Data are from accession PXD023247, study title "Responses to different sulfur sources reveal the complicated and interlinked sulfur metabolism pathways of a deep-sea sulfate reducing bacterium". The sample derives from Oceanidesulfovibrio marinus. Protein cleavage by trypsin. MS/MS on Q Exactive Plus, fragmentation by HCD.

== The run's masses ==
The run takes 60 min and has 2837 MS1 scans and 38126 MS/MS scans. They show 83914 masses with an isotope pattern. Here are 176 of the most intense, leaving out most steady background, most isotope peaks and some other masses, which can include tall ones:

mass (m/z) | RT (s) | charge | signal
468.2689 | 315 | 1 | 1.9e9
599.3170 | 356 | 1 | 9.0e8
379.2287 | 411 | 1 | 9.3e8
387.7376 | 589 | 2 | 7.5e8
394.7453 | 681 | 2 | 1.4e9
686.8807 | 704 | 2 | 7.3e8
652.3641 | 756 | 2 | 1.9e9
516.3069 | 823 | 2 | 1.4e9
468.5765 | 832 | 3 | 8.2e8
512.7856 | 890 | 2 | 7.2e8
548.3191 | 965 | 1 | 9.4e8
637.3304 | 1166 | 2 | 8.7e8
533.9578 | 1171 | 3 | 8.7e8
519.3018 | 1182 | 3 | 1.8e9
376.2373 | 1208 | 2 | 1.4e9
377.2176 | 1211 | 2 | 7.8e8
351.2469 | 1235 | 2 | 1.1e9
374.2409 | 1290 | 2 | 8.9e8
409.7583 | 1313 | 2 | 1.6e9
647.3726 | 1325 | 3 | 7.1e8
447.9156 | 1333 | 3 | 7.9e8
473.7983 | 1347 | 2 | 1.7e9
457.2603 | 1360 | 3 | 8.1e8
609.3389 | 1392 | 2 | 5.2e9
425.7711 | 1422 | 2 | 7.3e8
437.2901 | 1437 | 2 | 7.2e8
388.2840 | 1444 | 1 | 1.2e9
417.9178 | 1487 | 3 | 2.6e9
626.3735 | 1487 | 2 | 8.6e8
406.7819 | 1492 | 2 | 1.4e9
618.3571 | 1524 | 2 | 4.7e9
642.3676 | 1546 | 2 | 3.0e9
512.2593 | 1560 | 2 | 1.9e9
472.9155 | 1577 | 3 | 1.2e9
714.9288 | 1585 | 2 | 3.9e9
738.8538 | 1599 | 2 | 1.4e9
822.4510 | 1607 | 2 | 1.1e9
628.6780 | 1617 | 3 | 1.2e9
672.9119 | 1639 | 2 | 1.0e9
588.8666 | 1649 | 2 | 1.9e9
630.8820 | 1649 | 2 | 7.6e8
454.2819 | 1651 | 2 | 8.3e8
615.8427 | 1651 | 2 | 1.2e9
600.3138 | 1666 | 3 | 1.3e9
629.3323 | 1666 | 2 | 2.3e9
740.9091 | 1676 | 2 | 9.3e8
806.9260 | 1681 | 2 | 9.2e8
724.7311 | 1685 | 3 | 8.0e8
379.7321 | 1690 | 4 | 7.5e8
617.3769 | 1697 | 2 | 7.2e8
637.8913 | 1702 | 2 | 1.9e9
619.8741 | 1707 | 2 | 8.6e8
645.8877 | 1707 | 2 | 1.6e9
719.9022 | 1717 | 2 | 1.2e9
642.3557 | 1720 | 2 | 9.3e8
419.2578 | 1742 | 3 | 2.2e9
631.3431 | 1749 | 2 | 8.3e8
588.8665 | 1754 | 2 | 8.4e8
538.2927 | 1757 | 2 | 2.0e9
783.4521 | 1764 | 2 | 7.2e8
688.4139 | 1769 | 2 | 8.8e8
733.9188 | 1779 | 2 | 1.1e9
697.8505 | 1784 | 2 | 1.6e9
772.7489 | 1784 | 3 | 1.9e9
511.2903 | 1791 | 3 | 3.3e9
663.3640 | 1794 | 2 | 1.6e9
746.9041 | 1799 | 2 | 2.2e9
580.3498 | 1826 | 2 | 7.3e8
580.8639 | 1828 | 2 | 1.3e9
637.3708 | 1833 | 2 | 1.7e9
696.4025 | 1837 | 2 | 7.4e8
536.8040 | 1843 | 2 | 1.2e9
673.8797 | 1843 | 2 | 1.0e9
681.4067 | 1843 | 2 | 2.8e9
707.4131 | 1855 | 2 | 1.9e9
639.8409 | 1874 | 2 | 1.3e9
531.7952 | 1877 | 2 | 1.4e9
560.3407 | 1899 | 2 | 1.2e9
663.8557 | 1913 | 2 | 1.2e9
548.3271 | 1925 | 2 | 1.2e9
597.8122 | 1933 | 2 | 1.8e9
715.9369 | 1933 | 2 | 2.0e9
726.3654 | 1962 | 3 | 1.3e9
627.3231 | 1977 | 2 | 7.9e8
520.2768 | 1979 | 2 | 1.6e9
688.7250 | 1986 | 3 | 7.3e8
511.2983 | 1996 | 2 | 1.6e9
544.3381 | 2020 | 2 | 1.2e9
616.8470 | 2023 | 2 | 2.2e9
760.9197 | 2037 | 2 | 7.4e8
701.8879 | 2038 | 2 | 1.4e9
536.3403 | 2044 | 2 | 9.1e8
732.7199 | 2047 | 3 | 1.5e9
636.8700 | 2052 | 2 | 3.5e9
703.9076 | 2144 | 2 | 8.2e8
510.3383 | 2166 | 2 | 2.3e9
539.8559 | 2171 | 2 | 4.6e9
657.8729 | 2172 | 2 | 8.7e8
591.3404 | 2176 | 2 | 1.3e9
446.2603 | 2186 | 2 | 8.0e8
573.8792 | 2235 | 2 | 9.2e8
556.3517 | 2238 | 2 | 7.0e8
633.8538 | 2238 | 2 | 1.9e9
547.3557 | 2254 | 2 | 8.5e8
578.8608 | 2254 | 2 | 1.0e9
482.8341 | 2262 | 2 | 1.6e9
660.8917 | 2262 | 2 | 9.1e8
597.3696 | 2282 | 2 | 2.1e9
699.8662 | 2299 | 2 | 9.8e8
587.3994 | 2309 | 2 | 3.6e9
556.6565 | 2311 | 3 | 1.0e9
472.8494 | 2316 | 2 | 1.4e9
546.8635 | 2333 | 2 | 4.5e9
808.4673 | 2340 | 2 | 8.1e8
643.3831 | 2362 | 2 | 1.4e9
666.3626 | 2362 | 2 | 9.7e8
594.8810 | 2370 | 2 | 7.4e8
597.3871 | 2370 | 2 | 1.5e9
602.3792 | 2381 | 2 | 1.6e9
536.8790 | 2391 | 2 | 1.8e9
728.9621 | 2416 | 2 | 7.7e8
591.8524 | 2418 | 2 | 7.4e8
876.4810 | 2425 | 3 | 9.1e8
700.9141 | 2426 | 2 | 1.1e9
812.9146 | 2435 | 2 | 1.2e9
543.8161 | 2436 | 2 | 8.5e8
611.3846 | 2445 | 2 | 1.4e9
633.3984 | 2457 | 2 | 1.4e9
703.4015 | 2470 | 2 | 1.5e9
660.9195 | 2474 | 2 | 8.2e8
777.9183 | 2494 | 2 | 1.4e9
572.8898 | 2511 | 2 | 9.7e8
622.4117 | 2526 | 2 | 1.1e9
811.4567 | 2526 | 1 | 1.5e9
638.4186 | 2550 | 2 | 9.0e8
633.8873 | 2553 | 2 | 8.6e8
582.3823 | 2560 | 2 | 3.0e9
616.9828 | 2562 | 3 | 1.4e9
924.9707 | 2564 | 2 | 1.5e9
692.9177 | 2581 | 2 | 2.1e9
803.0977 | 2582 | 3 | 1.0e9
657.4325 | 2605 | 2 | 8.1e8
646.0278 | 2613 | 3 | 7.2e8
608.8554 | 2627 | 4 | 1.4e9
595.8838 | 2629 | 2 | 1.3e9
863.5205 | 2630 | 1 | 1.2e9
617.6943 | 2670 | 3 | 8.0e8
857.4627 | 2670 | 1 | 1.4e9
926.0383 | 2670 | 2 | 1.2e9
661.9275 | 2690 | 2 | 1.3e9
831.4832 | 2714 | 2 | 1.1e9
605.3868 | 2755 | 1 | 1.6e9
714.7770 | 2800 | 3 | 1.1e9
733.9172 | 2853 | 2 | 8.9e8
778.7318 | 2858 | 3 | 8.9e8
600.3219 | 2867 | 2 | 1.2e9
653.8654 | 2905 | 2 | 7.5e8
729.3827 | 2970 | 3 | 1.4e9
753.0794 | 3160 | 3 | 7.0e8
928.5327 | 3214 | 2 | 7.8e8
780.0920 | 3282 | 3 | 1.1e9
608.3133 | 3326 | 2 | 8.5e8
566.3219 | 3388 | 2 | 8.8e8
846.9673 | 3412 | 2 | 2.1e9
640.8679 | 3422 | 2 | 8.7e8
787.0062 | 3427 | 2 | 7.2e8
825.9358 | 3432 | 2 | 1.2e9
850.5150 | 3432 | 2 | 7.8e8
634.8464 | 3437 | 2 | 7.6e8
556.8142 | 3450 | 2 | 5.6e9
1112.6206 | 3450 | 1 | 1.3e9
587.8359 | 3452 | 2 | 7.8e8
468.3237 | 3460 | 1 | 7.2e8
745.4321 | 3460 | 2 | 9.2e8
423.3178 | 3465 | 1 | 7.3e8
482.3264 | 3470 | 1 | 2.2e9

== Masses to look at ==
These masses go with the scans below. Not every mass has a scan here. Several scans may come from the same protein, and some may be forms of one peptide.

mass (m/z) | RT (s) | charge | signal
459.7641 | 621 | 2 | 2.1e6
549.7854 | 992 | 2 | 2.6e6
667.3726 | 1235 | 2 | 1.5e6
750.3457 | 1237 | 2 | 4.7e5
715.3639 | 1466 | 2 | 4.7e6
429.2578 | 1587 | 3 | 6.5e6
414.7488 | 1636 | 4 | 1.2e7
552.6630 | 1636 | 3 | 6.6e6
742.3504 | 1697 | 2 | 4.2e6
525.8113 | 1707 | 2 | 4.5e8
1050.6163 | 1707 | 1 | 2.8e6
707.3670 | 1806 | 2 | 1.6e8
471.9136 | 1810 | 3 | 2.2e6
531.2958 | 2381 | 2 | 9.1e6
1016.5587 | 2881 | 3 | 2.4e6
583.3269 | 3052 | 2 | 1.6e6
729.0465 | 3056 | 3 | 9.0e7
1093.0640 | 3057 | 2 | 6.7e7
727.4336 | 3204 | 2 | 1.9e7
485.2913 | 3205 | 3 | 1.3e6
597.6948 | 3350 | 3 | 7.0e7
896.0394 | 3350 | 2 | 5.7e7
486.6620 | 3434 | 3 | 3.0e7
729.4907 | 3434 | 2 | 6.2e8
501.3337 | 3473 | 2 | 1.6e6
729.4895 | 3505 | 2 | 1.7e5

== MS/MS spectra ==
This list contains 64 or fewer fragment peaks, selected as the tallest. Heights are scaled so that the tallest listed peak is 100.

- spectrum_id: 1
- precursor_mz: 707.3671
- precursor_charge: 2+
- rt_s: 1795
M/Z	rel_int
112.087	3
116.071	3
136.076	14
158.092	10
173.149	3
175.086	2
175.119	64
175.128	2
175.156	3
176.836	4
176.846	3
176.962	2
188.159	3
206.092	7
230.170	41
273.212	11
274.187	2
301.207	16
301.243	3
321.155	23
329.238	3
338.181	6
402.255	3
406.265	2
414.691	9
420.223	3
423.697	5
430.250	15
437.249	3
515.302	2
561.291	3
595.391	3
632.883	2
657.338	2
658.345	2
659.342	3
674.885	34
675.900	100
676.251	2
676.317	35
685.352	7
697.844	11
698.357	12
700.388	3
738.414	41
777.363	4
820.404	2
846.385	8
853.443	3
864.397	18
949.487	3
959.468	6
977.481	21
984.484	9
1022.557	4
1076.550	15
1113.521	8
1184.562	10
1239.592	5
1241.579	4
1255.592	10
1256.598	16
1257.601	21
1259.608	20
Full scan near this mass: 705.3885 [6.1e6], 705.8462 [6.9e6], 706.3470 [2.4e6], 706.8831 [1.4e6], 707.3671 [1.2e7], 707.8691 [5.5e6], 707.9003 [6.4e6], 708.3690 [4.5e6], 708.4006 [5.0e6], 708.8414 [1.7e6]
Peptide candidates:
- (tmt)-AEMDTSLVYR (confident)
What each peak is: 175.119: y1 | 338.181: y2 | 437.249: y3 | 738.414: y6 | 853.443: y7 | 984.484: y8 | 1113.521: y9 | 301.207: b1 | 430.250: b2 | 561.291: b3 | 676.317: b4 | 777.363: b5 | 864.397: b6 | 977.481: b7 | 1076.550: b8 | 158.092: y1-NH3 | 321.155: y2-NH3 | 420.223: y3-NH3 | 846.385: b6-H2O | 959.468: b7-H2O | 273.212: a1 | 402.255: a2 | 949.487: a7 | 698.357: prec-H2O(2+) | 112.087: immonium R-NH3 | 136.076: immonium Y | 230.170: tag ion

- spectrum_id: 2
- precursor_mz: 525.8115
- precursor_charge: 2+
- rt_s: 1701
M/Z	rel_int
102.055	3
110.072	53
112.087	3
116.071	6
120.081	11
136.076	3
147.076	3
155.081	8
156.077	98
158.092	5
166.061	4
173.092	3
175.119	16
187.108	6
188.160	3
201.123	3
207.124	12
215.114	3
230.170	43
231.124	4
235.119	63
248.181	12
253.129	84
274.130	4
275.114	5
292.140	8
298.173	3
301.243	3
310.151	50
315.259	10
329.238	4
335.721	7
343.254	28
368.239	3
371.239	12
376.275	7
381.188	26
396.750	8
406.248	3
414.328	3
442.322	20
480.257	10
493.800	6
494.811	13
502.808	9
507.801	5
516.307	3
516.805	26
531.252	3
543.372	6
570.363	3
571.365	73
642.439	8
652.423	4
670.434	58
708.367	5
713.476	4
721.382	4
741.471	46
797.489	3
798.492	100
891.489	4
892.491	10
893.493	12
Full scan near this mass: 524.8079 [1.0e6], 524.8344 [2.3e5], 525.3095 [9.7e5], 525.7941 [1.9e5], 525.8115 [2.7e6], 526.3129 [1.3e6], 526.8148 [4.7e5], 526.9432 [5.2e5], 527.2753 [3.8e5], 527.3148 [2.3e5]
Peptide candidates:
- (tmt)-LVEVAGPH (confident)
What each peak is: 156.077: y1 | 253.129: y2 | 310.151: y3 | 381.188: y4 | 480.257: y5 | 708.367: y7 | 343.254: b1 | 442.322: b2 | 571.365: b3 | 670.434: b4 | 741.471: b5 | 798.492: b6 | 235.119: y2-H2O | 292.140: y3-H2O | 652.423: b4-H2O | 315.259: a1 | 414.328: a2 | 543.372: a3 | 642.439: a4 | 713.476: a5 | 516.805: prec-H2O(2+) | 155.081: internal GP | 102.055: immonium E | 110.072: immonium H | 230.170: tag ion

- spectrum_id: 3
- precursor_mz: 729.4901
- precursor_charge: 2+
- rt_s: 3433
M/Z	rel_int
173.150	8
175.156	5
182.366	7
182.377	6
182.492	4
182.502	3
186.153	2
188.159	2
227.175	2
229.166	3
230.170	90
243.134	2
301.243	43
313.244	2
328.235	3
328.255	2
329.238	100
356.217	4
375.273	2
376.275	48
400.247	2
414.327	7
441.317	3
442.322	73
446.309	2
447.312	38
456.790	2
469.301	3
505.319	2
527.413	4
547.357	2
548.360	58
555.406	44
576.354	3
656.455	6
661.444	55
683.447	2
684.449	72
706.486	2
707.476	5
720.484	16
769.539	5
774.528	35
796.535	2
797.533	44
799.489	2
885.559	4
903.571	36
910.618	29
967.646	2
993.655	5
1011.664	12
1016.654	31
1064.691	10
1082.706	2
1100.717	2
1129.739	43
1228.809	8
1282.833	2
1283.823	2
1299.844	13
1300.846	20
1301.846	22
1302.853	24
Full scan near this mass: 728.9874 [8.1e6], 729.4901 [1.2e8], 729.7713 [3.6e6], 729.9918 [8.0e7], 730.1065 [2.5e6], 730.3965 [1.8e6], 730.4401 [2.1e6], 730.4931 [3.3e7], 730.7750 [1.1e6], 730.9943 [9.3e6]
Peptide candidates:
- (tmt)-VLLEILTAK(tmt) (confident)
What each peak is: 376.275: y1 | 447.312: y2 | 548.360: y3 | 661.444: y4 | 774.528: y5 | 903.571: y6 | 1016.654: y7 | 1129.739: y8 | 329.238: b1 | 442.322: b2 | 555.406: b3 | 684.449: b4 | 797.533: b5 | 910.618: b6 | 1011.664: b7 | 1082.706: b8 | 885.559: y6-H2O | 993.655: b7-H2O | 1064.691: b8-H2O | 301.243: a1 | 414.327: a2 | 527.413: a3 | 656.455: a4 | 769.539: a5 | 720.484: prec-H2O(2+) | 227.175: internal LL | 243.134: internal LE | 356.217: internal LLE | 469.301: internal LLEI | 230.170: tag ion

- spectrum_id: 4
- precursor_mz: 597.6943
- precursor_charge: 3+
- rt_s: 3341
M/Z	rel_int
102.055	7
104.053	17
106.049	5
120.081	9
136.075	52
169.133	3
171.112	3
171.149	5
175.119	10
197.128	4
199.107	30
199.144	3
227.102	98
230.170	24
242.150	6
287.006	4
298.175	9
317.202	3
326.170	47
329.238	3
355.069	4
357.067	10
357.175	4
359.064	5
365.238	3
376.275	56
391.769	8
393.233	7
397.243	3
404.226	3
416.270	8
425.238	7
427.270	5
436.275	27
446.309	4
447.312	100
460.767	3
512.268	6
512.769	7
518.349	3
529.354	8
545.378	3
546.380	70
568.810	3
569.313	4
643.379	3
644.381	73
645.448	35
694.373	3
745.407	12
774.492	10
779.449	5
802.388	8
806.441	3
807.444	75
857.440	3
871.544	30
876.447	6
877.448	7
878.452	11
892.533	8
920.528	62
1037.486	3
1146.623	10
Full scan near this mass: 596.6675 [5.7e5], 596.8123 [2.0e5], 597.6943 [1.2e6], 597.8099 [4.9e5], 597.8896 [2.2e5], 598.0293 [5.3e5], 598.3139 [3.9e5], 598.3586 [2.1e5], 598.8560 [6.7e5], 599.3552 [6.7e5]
Peptide candidates:
- (tmt)-SVLDYLPEVVAK(tmt) (confident)
What each peak is: 376.275: y1 | 447.312: y2 | 546.380: y3 | 645.448: y4 | 774.492: y5 | 871.544: y6 | 436.275: y6(2+) | 317.202: b1 | 416.270: b2 | 529.354: b3 | 644.381: b4 | 807.444: b5 | 920.528: b6 | 1146.623: b8 | 427.270: y6-H2O(2+) | 779.449: a5 | 892.533: a6 | 171.112: internal VA | 171.149: internal VV-CO | 199.107: internal PE-CO | 199.144: internal VV | 227.102: internal PE | 326.170: internal PEV | 425.238: internal PEVV | 102.055: immonium E | 136.075: immonium Y | 230.170: tag ion

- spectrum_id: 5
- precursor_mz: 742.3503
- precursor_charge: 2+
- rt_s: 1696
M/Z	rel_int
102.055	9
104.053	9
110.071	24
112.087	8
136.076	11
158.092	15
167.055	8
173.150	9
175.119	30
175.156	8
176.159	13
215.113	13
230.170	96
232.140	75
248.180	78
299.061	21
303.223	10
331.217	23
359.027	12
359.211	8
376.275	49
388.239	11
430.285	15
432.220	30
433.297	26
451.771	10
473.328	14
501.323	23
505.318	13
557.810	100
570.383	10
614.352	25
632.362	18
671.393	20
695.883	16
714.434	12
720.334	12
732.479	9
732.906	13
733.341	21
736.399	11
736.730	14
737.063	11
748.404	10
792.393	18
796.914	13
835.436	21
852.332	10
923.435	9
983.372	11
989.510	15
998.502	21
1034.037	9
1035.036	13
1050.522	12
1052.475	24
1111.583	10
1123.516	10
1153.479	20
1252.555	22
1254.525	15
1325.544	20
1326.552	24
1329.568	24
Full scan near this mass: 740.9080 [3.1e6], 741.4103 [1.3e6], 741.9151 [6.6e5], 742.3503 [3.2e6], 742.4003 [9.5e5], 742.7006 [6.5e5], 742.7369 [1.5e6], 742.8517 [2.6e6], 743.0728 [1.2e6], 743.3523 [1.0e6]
Peptide candidates:
- (tmt)-TGLMC(cam)MEAEGR (confident)
What each peak is: 175.119: y1 | 232.140: y2 | 432.220: y4 | 852.332: y7 | 983.372: y8 | 1153.479: y10 | 331.217: b1 | 388.239: b2 | 501.323: b3 | 632.362: b4 | 792.393: b5 | 923.435: b6 | 1052.475: b7 | 1123.516: b8 | 1252.555: b9 | 158.092: y1-NH3 | 215.113: y2-NH3 | 614.352: b4-H2O | 303.223: a1 | 473.328: a3 | 733.341: prec-H2O(2+) | 102.055: immonium E | 104.053: immonium M | 112.087: immonium R-NH3 | 230.170: tag ion

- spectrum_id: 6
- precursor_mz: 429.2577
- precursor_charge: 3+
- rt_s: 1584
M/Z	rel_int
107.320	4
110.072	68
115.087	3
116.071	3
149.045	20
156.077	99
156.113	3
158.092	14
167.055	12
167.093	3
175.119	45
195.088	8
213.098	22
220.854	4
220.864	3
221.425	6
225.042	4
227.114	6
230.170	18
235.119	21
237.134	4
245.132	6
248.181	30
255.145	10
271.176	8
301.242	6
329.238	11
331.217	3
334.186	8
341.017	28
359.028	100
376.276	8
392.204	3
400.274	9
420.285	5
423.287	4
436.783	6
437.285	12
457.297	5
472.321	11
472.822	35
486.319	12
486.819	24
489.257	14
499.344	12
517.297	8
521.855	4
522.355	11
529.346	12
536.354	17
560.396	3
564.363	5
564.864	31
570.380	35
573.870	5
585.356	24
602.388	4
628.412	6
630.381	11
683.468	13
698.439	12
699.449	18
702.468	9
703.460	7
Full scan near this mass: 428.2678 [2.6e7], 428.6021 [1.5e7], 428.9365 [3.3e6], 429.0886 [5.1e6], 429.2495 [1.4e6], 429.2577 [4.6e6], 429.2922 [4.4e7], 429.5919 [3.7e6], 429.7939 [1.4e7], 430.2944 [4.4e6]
Peptide candidates:
- (tmt)-VAGQLVPHVH (confident)
What each peak is: 156.077: y1 | 255.145: y2 | 392.204: y3 | 489.257: y4 | 245.132: y4(2+) | 329.238: b1 | 400.274: b2 | 457.297: b3 | 585.356: b4 | 698.439: b5 | 237.134: y2-H2O | 301.242: a1 | 334.186: internal VPH | 110.072: immonium H | 230.170: tag ion

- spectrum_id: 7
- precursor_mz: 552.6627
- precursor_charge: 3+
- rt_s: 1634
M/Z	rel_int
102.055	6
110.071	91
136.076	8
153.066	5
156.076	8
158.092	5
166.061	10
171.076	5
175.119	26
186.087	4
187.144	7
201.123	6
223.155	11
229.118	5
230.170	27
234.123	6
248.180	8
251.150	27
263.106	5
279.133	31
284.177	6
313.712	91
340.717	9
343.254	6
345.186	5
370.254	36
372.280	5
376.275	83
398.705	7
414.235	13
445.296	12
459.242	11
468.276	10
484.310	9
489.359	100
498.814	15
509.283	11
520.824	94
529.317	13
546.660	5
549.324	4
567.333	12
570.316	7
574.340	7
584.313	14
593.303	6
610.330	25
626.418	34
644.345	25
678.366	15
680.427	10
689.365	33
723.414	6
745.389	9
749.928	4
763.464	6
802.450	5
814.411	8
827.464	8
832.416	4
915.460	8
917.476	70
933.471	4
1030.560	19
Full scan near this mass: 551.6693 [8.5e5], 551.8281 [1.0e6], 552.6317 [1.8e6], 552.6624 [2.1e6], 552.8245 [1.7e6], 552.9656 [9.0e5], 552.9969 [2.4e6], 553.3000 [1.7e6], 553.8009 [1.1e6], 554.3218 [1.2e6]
Peptide candidates:
- SK(tmt)EDLDIHLK(tmt) (confident)
What each peak is: 376.275: y1 | 489.359: y2 | 626.418: y3 | 313.712: y3(2+) | 370.254: y4(2+) | 484.310: y6(2+) | 445.296: b2 | 223.155: b2(2+) | 574.340: b3 | 689.365: b4 | 345.186: b4(2+) | 802.450: b5 | 917.476: b6 | 459.242: b6(2+) | 1030.560: b7 | 584.313: b8(2+) | 546.660: prec-H2O(3+) | 201.123: internal DL-CO | 229.118: internal DL | 251.150: internal IH | 102.055: immonium E | 110.071: immonium H | 230.170: tag ion

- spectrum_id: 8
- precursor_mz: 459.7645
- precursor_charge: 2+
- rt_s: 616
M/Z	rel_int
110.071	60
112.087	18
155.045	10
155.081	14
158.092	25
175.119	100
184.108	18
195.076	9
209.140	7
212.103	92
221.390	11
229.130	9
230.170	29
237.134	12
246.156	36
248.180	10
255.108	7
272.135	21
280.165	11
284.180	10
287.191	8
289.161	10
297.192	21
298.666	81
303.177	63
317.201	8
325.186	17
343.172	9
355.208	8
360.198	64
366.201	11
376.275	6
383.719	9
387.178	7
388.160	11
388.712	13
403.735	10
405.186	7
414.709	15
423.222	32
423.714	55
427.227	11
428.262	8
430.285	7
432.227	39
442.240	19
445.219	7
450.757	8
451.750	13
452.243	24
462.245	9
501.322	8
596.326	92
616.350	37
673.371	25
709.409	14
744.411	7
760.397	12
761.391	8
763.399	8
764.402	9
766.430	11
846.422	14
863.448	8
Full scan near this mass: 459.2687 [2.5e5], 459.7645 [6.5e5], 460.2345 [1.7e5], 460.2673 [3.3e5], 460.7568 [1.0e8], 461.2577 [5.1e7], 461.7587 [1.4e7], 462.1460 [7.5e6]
Peptide candidates:
- (tmt)-SLADGAR (confident)
What each peak is: 175.119: y1 | 246.156: y2 | 303.177: y3 | 317.201: b1 | 430.285: b2 | 501.322: b3 | 616.350: b4 | 673.371: b5 | 744.411: b6 | 158.092: y1-NH3 | 229.130: y2-NH3 | 450.757: prec-H2O(2+) | 112.087: immonium R-NH3 | 230.170: tag ion

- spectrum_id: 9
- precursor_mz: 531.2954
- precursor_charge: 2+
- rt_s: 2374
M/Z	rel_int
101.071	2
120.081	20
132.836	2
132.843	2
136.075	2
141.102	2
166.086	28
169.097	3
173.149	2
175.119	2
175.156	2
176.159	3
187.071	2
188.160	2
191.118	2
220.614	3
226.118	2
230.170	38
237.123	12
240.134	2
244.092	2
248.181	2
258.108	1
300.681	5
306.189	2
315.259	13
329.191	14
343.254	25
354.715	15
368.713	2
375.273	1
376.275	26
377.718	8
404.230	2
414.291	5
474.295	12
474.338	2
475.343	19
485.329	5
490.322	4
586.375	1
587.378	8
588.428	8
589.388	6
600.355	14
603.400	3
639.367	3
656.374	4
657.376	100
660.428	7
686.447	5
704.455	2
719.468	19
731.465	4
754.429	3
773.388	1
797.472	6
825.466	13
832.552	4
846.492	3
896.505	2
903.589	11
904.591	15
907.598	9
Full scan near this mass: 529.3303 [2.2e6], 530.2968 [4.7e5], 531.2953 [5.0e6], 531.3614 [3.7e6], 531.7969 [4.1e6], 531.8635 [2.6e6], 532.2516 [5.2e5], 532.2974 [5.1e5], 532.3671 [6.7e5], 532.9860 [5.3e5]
Peptide candidates: no reliable match

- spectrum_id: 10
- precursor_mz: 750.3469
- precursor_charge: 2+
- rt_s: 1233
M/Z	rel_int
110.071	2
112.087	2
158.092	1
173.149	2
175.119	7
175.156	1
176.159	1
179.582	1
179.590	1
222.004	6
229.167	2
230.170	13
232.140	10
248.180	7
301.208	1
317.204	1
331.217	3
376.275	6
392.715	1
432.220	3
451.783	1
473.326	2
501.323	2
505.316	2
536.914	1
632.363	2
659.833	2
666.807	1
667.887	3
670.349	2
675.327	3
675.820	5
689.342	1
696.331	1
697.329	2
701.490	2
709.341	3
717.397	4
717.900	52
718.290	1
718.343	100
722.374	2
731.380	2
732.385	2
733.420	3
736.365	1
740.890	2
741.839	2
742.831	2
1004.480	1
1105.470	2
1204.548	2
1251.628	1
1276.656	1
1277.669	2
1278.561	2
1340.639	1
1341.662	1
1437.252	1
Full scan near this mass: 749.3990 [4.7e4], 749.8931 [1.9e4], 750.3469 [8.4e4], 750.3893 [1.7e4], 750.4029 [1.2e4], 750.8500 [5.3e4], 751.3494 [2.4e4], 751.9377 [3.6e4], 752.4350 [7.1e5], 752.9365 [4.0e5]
Compared with scan 5, the neutral mass is about 15.99 Da heavier. The peaks in common include that scan's b1, b3, b4, y1, y2 and y4.
Peptide candidates:
- (tmt)-TGLMC(cam)M(ox)EAEGR (fairly confident)
- (tmt)-TGLM(ox)C(cam)MEAEGR (doubtful)
What each peak is under the best match: 175.119: y1 | 232.140: y2 | 432.220: y4 | 331.217: b1 | 501.323: b3 | 632.363: b4 | 158.092: y1-NH3 | 1105.470: y10-CH4SO | 1204.548: b9-CH4SO | 473.326: a3 | 718.343: prec-CH4SO(2+) | 112.087: immonium R-NH3 | 230.170: tag ion

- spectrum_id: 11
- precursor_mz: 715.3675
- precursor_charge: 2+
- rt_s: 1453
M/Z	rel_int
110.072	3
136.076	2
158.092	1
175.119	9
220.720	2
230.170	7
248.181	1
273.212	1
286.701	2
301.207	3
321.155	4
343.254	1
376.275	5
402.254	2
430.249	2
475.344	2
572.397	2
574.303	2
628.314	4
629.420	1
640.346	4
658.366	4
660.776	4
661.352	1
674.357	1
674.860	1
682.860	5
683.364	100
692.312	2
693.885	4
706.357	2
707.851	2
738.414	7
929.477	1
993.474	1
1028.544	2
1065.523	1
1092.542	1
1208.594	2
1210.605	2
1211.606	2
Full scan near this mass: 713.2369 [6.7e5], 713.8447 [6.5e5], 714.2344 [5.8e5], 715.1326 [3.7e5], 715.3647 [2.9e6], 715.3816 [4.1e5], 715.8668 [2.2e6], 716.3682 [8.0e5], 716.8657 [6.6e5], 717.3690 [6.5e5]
Compared with scan 1, this peptide measures about 16.00 Da heavier. The peaks in common include scan 1's b1, b2, y1 and y6. Moved by the same mass: that scan's b4 to 692.312, b7 to 993.474, b8 to 1092.542.
Peptide candidates:
- (tmt)-AEM(ox)DTSLVYR (confident)
What each peak is: 175.119: y1 | 738.414: y6 | 301.207: b1 | 430.249: b2 | 692.312: b4 | 993.474: b7 | 1092.542: b8 | 158.092: y1-NH3 | 321.155: y2-NH3 | 1065.523: y9-CH4SO | 628.314: b4-CH4SO | 929.477: b7-CH4SO | 1028.544: b8-CH4SO | 273.212: a1 | 402.254: a2 | 683.364: prec-CH4SO(2+) | 706.357: prec-H2O(2+) | 136.076: immonium Y | 230.170: tag ion

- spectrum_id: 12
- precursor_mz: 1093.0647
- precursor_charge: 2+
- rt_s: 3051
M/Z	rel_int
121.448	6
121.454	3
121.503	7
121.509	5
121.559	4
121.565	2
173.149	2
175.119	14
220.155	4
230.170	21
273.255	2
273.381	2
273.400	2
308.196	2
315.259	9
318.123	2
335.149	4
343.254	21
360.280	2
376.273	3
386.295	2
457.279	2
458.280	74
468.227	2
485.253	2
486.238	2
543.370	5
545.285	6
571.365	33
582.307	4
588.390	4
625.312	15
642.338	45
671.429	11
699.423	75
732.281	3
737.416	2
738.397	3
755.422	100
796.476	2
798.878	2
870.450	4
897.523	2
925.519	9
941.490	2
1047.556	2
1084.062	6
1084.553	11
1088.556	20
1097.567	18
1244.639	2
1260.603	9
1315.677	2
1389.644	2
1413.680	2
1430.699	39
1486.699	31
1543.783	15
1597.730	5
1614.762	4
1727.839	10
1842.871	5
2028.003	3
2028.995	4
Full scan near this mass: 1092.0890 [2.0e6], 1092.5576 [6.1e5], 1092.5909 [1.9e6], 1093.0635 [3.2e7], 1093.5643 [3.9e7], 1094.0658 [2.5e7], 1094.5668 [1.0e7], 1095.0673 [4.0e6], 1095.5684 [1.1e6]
Peptide candidates:
- (tmt)-LDIQPEGDFADLPPIC(cam)R (confident)
What each peak is: 175.119: y1 | 335.149: y2 | 545.285: y4 | 642.338: y5 | 755.422: y6 | 870.450: y7 | 941.490: y8 | 1088.556: y9 | 1260.603: y11 | 1389.644: y12 | 1486.699: y13 | 1614.762: y14 | 1727.839: y15 | 1842.871: y16 | 343.254: b1 | 458.280: b2 | 571.365: b3 | 699.423: b4 | 796.476: b5 | 925.519: b6 | 1097.567: b8 | 1244.639: b9 | 1315.677: b10 | 1430.699: b11 | 1543.783: b12 | 318.123: y2-NH3 | 625.312: y5-NH3 | 738.397: y6-NH3 | 1597.730: y14-NH3 | 798.878: y14-H2O(2+) | 1413.680: b11-NH3 | 315.259: a1 | 543.370: a3 | 671.429: a4 | 897.523: a6 | 1084.062: prec-H2O(2+) | 1084.553: prec-NH3(2+) | 308.196: internal LPP | 468.227: internal PPIC(cam) | 230.170: tag ion

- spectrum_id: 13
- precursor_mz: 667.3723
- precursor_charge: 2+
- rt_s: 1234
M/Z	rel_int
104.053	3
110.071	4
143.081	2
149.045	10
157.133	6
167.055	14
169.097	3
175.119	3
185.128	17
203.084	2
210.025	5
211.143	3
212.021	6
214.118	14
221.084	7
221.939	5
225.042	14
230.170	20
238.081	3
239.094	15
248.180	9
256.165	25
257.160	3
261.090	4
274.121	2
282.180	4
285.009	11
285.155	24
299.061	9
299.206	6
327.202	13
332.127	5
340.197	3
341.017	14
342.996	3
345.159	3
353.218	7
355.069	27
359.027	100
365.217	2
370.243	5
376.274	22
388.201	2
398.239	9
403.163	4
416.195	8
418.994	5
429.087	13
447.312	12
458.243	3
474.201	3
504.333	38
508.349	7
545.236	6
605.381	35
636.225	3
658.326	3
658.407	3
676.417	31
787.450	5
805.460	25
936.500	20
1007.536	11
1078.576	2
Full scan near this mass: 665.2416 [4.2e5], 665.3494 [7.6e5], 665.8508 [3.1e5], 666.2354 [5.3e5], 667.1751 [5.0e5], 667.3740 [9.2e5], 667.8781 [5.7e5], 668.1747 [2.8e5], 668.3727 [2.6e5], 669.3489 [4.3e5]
Peptide candidates:
- IAAAAMEATGAK(tmt) (confident)
What each peak is: 376.274: y1 | 447.312: y2 | 504.333: y3 | 605.381: y4 | 676.417: y5 | 805.460: y6 | 936.500: y7 | 1007.536: y8 | 1078.576: y9 | 185.128: b2 | 256.165: b3 | 327.202: b4 | 398.239: b5 | 658.326: b7 | 658.407: y5-H2O | 787.450: y6-H2O | 157.133: a2 | 299.206: a4 | 370.243: a5 | 214.118: internal AAA | 274.121: internal AAM | 285.155: internal AAAA | 332.127: internal AME | 345.159: internal AAAM | 403.163: internal AAME | 104.053: immonium M | 230.170: tag ion

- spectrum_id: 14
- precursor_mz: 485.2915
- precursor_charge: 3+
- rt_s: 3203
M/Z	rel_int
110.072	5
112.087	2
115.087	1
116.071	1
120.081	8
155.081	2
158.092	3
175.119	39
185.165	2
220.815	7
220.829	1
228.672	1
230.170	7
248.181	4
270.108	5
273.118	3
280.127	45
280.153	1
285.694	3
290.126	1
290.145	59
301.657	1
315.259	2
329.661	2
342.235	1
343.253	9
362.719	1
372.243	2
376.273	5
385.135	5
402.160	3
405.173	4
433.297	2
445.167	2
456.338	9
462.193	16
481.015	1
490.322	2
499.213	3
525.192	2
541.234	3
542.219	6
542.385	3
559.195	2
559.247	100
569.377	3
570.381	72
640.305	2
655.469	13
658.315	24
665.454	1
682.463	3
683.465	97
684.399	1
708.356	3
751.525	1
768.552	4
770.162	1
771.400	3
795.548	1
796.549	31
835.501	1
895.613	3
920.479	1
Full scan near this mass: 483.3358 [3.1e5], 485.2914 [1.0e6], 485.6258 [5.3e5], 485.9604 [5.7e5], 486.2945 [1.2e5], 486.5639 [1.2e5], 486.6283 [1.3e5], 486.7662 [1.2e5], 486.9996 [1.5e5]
Peptide candidates:
- (tmt)-LLNLIVPGDDR (confident)
What each peak is: 175.119: y1 | 290.145: y2 | 405.173: y3 | 462.193: y4 | 559.247: y5 | 280.127: y5(2+) | 658.315: y6 | 329.661: y6(2+) | 771.400: y7 | 343.253: b1 | 456.338: b2 | 570.381: b3 | 683.465: b4 | 796.549: b5 | 895.613: b6 | 158.092: y1-NH3 | 273.118: y2-NH3 | 445.167: y4-NH3 | 541.234: y5-H2O | 542.219: y5-NH3 | 640.305: y6-H2O | 665.454: b4-H2O | 315.259: a1 | 542.385: a3 | 655.469: a4 | 768.552: a5 | 155.081: internal PG | 270.108: internal PGD | 385.135: internal PGDD | 112.087: immonium R-NH3 | 230.170: tag ion

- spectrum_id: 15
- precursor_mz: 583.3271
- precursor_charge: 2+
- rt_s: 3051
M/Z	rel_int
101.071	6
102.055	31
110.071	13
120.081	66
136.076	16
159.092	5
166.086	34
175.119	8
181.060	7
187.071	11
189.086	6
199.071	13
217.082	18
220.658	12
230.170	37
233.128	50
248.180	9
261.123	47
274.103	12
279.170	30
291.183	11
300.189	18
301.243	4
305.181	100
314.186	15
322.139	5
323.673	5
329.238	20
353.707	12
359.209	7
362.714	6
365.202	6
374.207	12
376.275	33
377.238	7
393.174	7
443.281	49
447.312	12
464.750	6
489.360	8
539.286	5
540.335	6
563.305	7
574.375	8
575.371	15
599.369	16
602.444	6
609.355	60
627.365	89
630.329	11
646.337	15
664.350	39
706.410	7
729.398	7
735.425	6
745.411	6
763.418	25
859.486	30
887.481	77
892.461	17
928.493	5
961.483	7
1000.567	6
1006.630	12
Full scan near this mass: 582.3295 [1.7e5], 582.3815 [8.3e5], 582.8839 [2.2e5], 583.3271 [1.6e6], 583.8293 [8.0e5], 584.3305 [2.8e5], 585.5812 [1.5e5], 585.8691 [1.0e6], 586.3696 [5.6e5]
Peptide candidates:
- (tmt)-VNPSPYLF (confident)
What each peak is: 166.086: y1 | 279.170: y2 | 539.286: y4 | 329.238: b1 | 443.281: b2 | 540.335: b3 | 627.365: b4 | 887.481: b6 | 1000.567: b7 | 609.355: b4-H2O | 706.410: b5-H2O | 301.243: a1 | 599.369: a4 | 859.486: a6 | 374.207: internal PYL | 120.081: immonium F | 136.076: immonium Y | 230.170: tag ion

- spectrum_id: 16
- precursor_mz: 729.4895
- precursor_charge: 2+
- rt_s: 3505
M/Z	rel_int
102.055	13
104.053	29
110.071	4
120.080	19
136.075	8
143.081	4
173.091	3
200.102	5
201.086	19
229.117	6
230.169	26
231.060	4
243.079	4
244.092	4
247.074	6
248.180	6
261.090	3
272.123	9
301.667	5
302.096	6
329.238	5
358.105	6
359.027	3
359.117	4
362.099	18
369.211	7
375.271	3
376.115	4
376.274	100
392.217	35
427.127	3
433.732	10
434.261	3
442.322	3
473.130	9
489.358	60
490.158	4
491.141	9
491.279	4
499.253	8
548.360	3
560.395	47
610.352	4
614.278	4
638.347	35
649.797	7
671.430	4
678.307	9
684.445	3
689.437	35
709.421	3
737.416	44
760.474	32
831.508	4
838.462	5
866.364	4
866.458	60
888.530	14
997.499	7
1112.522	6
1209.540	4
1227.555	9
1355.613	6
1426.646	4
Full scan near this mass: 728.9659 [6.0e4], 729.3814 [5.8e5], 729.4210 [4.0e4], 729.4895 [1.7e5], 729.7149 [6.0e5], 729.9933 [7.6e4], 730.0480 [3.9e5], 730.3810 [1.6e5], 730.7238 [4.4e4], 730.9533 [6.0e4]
Same precursor as scan 3. Shared peaks include that scan's b1, b2, b4, y1 and y3.
Peptide candidates:
- (tmt)-VLLEILTAK(tmt) (fairly confident)
What each peak is: 376.274: y1 | 548.360: y3 | 329.238: b1 | 442.322: b2 | 684.445: b4 | 102.055: immonium E | 230.169: tag ion
Probable co-eluting peptide: (tmt)-GFGFVEMDDAGAAEAIK(tmt)/3 at m/z 729.38, with 434.261: b2 | 489.358: y2 | 491.279: b3 | 560.395: y3 | 638.347: b4 | 689.437: y4 | 737.416: b5 | 760.474: y5 | 831.508: y6 | 866.458: b6 | 888.530: y7 | 997.499: b7 | 1112.522: b8 | 1227.555: b9 | 1355.613: b11 | 1426.646: b12

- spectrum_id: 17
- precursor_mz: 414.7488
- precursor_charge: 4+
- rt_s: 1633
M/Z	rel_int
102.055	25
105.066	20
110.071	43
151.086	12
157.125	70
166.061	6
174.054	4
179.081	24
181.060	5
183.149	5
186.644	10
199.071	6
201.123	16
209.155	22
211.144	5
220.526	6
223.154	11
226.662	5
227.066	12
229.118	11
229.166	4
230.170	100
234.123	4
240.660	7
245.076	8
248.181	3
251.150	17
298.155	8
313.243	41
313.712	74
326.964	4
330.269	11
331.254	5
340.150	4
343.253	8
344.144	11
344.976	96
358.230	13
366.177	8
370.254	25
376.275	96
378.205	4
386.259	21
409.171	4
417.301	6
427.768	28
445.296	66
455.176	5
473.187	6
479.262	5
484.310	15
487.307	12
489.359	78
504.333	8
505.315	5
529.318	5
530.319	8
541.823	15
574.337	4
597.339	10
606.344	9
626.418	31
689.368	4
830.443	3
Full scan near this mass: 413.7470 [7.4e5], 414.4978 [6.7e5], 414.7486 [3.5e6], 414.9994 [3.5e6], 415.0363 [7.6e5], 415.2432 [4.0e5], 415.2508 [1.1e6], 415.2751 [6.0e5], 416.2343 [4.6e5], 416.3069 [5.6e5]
The same neutral mass as scan 7, at another charge and at about the same time. Shared peaks include scan 7's b3, b4, y1, y2, y3, y3(2+), y4(2+) and y6(2+).
Peptide candidates:
- SK(tmt)EDLDIHLK(tmt) (confident)
What each peak is: 376.275: y1 | 489.359: y2 | 626.418: y3 | 313.712: y3(2+) | 370.254: y4(2+) | 427.768: y5(2+) | 484.310: y6(2+) | 541.823: y7(2+) | 606.344: y8(2+) | 445.296: b2 | 223.154: b2(2+) | 574.337: b3 | 689.368: b4 | 597.339: y8-H2O(2+) | 417.301: a2 | 201.123: internal DL-CO | 227.066: internal ED-H2O | 229.118: internal DL | 245.076: internal ED | 251.150: internal IH | 344.144: internal DLD | 366.177: internal DIH | 473.187: internal EDLD | 479.262: internal LDIH | 487.307: internal K(tmt)E | 102.055: immonium E | 110.071: immonium H | 230.170: tag ion

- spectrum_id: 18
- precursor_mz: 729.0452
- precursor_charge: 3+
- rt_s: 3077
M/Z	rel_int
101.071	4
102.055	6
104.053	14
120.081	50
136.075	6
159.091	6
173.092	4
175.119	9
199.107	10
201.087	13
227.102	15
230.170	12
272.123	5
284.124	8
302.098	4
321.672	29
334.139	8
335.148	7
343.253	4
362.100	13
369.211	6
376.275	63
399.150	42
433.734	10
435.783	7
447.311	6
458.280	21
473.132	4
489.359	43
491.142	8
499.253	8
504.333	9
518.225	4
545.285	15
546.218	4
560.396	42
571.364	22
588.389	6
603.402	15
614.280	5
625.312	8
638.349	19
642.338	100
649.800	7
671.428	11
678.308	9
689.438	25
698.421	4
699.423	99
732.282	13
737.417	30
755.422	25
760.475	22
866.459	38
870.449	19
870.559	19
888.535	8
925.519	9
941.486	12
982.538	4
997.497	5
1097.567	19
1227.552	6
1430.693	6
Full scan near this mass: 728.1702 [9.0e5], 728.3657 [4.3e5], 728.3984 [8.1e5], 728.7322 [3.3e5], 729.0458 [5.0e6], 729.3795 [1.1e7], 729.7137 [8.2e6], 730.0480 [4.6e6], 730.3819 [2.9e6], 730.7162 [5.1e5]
Same neutral mass as scan 12, at another charge and at about the same time. The peaks in common include that scan's b11, y1, y2, y4, y5, y6, y7 and y8.
Peptide candidates:
- (tmt)-LDIQPEGDFADLPPIC(cam)R (confident)
What each peak is: 175.119: y1 | 335.148: y2 | 545.285: y4 | 642.338: y5 | 321.672: y5(2+) | 755.422: y6 | 870.449: y7 | 941.486: y8 | 343.253: b1 | 458.280: b2 | 571.364: b3 | 699.423: b4 | 925.519: b6 | 982.538: b7 | 1097.567: b8 | 1430.693: b11 | 625.312: y5-NH3 | 671.428: a4 | 199.107: internal PE-CO | 227.102: internal PE | 284.124: internal PEG | 302.098: internal EGD | 334.139: internal DFA | 399.150: internal PEGD | 546.218: internal PEGDF | 101.071: immonium Q | 102.055: immonium E | 120.081: immonium F | 230.170: tag ion
Probable co-eluting peptide: (tmt)-GFGFVEMDDAGAAEAIK(tmt)/3 at m/z 729.38, with 376.275: y1 | 489.359: y2 | 560.396: y3 | 638.349: b4 | 689.438: y4 | 737.417: b5 | 760.475: y5 | 866.459: b6 | 888.535: y7 | 997.497: b7 | 1227.552: b9

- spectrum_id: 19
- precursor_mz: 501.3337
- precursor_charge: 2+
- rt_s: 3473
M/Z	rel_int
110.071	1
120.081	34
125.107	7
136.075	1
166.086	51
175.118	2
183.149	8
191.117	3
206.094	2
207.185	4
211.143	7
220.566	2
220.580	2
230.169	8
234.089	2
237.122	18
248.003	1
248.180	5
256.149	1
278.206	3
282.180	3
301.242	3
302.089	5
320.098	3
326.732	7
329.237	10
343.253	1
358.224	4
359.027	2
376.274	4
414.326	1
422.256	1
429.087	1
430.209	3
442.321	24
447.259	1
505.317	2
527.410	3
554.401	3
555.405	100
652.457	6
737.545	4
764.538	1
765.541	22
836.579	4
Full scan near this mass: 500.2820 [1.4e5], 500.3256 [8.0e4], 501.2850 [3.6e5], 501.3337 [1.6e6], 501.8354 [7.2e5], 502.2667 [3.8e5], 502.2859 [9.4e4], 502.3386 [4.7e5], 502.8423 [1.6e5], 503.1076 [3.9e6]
Peptide candidates:
- (tmt)-VLLPLAF (confident)
What each peak is: 166.086: y1 | 237.122: y2 | 447.259: y4 | 329.237: b1 | 442.321: b2 | 555.405: b3 | 652.457: b4 | 765.541: b5 | 836.579: b6 | 301.242: a1 | 414.326: a2 | 527.410: a3 | 737.545: a5 | 183.149: internal LP-CO | 211.143: internal LP | 282.180: internal PLA | 120.081: immonium F | 230.169: tag ion

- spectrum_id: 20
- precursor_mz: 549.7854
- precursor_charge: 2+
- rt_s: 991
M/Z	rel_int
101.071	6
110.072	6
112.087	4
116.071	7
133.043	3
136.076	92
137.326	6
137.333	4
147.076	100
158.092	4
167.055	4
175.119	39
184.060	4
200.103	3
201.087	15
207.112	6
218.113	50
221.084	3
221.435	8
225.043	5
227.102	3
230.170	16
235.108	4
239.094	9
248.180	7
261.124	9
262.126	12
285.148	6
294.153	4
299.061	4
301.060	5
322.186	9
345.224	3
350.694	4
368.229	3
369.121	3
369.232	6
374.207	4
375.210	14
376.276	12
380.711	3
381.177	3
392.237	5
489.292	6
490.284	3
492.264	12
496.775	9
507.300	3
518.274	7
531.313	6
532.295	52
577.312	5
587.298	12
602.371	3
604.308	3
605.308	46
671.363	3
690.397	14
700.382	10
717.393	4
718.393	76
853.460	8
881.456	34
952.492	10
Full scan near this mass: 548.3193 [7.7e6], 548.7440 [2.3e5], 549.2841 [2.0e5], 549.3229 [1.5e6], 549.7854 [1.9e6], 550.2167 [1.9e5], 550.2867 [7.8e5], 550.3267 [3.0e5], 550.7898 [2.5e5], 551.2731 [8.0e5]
Peptide candidates:
- (tmt)-SNSSIYAQ (fairly confident)
What each peak is: 147.076: y1 | 218.113: y2 | 381.177: y3 | 518.274: b3 | 605.308: b4 | 718.393: b5 | 881.456: b6 | 952.492: b7 | 200.103: y2-H2O | 201.087: y2-NH3 | 587.298: b4-H2O | 700.382: b5-H2O | 490.284: a3 | 577.312: a4 | 690.397: a5 | 853.460: a6 | 207.112: internal YA-CO | 235.108: internal YA | 101.071: immonium Q | 136.076: immonium Y | 230.170: tag ion

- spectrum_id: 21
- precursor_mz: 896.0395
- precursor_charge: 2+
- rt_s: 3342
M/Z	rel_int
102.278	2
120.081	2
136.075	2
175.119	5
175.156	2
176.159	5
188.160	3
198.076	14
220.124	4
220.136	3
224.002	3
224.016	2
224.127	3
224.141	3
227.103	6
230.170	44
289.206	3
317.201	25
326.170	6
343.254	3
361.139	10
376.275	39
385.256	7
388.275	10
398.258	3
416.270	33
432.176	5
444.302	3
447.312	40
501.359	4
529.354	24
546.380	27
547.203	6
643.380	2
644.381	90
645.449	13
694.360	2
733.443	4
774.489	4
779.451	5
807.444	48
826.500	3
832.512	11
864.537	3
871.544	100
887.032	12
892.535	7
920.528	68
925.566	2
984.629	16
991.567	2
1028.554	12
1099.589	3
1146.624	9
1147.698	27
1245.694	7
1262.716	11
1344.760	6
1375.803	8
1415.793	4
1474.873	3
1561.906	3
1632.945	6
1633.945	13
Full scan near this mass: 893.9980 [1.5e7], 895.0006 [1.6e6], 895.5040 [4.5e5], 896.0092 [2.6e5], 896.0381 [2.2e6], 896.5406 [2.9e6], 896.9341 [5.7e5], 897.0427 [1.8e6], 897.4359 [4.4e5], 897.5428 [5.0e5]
Same neutral mass as scan 4, at another charge and at about the same time. Recurring here: scan 4's b6, b8, y1, y2, y3, y4, y5 and y6.
Peptide candidates:
- (tmt)-SVLDYLPEVVAK(tmt) (confident)
What each peak is: 376.275: y1 | 447.312: y2 | 546.380: y3 | 645.449: y4 | 774.489: y5 | 871.544: y6 | 984.629: y7 | 1147.698: y8 | 1262.716: y9 | 1375.803: y10 | 1474.873: y11 | 317.201: b1 | 416.270: b2 | 529.354: b3 | 644.381: b4 | 807.444: b5 | 920.528: b6 | 1146.624: b8 | 1245.694: b9 | 1344.760: b10 | 1415.793: b11 | 398.258: b2-H2O | 289.206: a1 | 388.275: a2 | 501.359: a3 | 779.451: a5 | 892.535: a6 | 887.032: prec-H2O(2+) | 227.103: internal PE | 326.170: internal PEV | 136.075: immonium Y | 230.170: tag ion

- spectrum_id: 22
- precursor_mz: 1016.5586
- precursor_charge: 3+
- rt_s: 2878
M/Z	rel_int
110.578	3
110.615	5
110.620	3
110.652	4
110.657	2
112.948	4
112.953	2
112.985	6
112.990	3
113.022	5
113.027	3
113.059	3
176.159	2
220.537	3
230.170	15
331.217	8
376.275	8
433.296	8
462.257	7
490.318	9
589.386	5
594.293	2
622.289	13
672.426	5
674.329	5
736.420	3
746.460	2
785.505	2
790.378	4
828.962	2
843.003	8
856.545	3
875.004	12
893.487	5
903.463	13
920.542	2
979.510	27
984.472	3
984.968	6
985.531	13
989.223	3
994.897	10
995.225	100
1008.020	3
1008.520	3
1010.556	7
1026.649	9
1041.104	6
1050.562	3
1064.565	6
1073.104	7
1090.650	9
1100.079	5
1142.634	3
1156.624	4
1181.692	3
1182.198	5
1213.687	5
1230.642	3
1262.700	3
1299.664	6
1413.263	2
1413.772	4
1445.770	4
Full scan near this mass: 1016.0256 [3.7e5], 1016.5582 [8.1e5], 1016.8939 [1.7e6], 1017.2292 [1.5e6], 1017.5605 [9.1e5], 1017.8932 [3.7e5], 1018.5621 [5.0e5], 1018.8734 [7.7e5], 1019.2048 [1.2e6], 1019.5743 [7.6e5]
Peptide candidates: no reliable match

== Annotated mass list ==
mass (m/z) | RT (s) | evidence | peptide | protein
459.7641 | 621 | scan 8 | (tmt)-SLADGAR | rplR
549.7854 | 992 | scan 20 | (tmt)-SNSSIYAQ | rplR
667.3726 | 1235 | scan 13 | IAAAAMEATGAK(tmt) | HIT family protein (A0A6P1ZLZ5)
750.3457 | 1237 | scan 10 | (tmt)-TGLMC(cam)M(ox)EAEGR (site uncertain) | thiL
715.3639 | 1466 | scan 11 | (tmt)-AEM(ox)DTSLVYR | Anthranilate synthase component I family protein (A0A6P1ZKA9)
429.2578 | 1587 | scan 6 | (tmt)-VAGQLVPHVH | HIT family protein (A0A6P1ZLZ5)
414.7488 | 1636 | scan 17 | SK(tmt)EDLDIHLK(tmt) | Antibiotic biosynthesis monooxygenase (A0ABX6NAH4)
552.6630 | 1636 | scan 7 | SK(tmt)EDLDIHLK(tmt) | Antibiotic biosynthesis monooxygenase (A0ABX6NAH4)
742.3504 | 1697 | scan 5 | (tmt)-TGLMC(cam)MEAEGR | thiL
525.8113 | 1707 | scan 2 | (tmt)-LVEVAGPH | Antibiotic biosynthesis monooxygenase (A0ABX6NAH4)
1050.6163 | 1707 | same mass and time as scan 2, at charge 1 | (tmt)-LVEVAGPH | Antibiotic biosynthesis monooxygenase (A0ABX6NAH4)
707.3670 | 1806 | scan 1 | (tmt)-AEMDTSLVYR | Anthranilate synthase component I family protein (A0A6P1ZKA9)
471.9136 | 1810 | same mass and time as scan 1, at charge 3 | (tmt)-AEMDTSLVYR | Anthranilate synthase component I family protein (A0A6P1ZKA9)
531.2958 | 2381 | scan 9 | unassigned | -
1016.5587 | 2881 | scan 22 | unassigned | -
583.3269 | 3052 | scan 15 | (tmt)-VNPSPYLF | Anthranilate synthase component I family protein (A0A6P1ZKA9)
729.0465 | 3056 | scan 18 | (tmt)-LDIQPEGDFADLPPIC(cam)R | Anthranilate synthase component I family protein (A0A6P1ZKA9)
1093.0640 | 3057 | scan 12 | (tmt)-LDIQPEGDFADLPPIC(cam)R | Anthranilate synthase component I family protein (A0A6P1ZKA9)
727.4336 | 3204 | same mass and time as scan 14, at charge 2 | (tmt)-LLNLIVPGDDR | thiL
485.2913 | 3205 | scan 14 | (tmt)-LLNLIVPGDDR | thiL
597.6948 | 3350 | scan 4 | (tmt)-SVLDYLPEVVAK(tmt) | Antibiotic biosynthesis monooxygenase (A0ABX6NAH4)
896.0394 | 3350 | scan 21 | (tmt)-SVLDYLPEVVAK(tmt) | Antibiotic biosynthesis monooxygenase (A0ABX6NAH4)
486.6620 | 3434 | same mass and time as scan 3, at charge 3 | (tmt)-VLLEILTAK(tmt) | Anthranilate synthase component I family protein (A0A6P1ZKA9)
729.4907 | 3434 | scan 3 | (tmt)-VLLEILTAK(tmt) | Anthranilate synthase component I family protein (A0A6P1ZKA9)
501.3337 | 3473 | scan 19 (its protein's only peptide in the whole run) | (tmt)-VLLPLAF | Monovalent cation/H+ antiporter subunit D family protein (A0A6P1ZJE5) (rests on one peptide)
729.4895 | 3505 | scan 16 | (tmt)-VLLEILTAK(tmt) | Anthranilate synthase component I family protein (A0A6P1ZKA9)

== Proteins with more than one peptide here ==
- Scans 1, 3, 11, 12, 15, 16 and 18: 4 peptides of Anthranilate synthase component I family protein (DQK91_05025, A0A6P1ZKA9). These scans cover residues 97-113, 171-180, 242-249 and 455-463 of its 472 residues.
- Scans 2, 4, 7, 17 and 21: 3 peptides of Antibiotic biosynthesis monooxygenase (E8L03_01055, A0ABX6NAH4). These scans cover residues 147-158, 189-198 and 205-212 of its 226 residues.
- Scans 5, 10 and 14: 2 peptides of Thiamine-monophosphate kinase (thiL, A0ABX6NFU7). These scans cover residues 104-114 and 188-198 of its 343 residues.
- Scans 6 and 13: 2 peptides of HIT family protein (DQK91_03775, A0A6P1ZLZ5). These scans cover residues 71-82 and 93-102 of its 141 residues.
- Scans 8 and 20: 2 peptides of Large ribosomal subunit protein uL18 (rplR, A0A6P1ZEI4). These scans cover residues 34-41 and 108-114 of its 120 residues.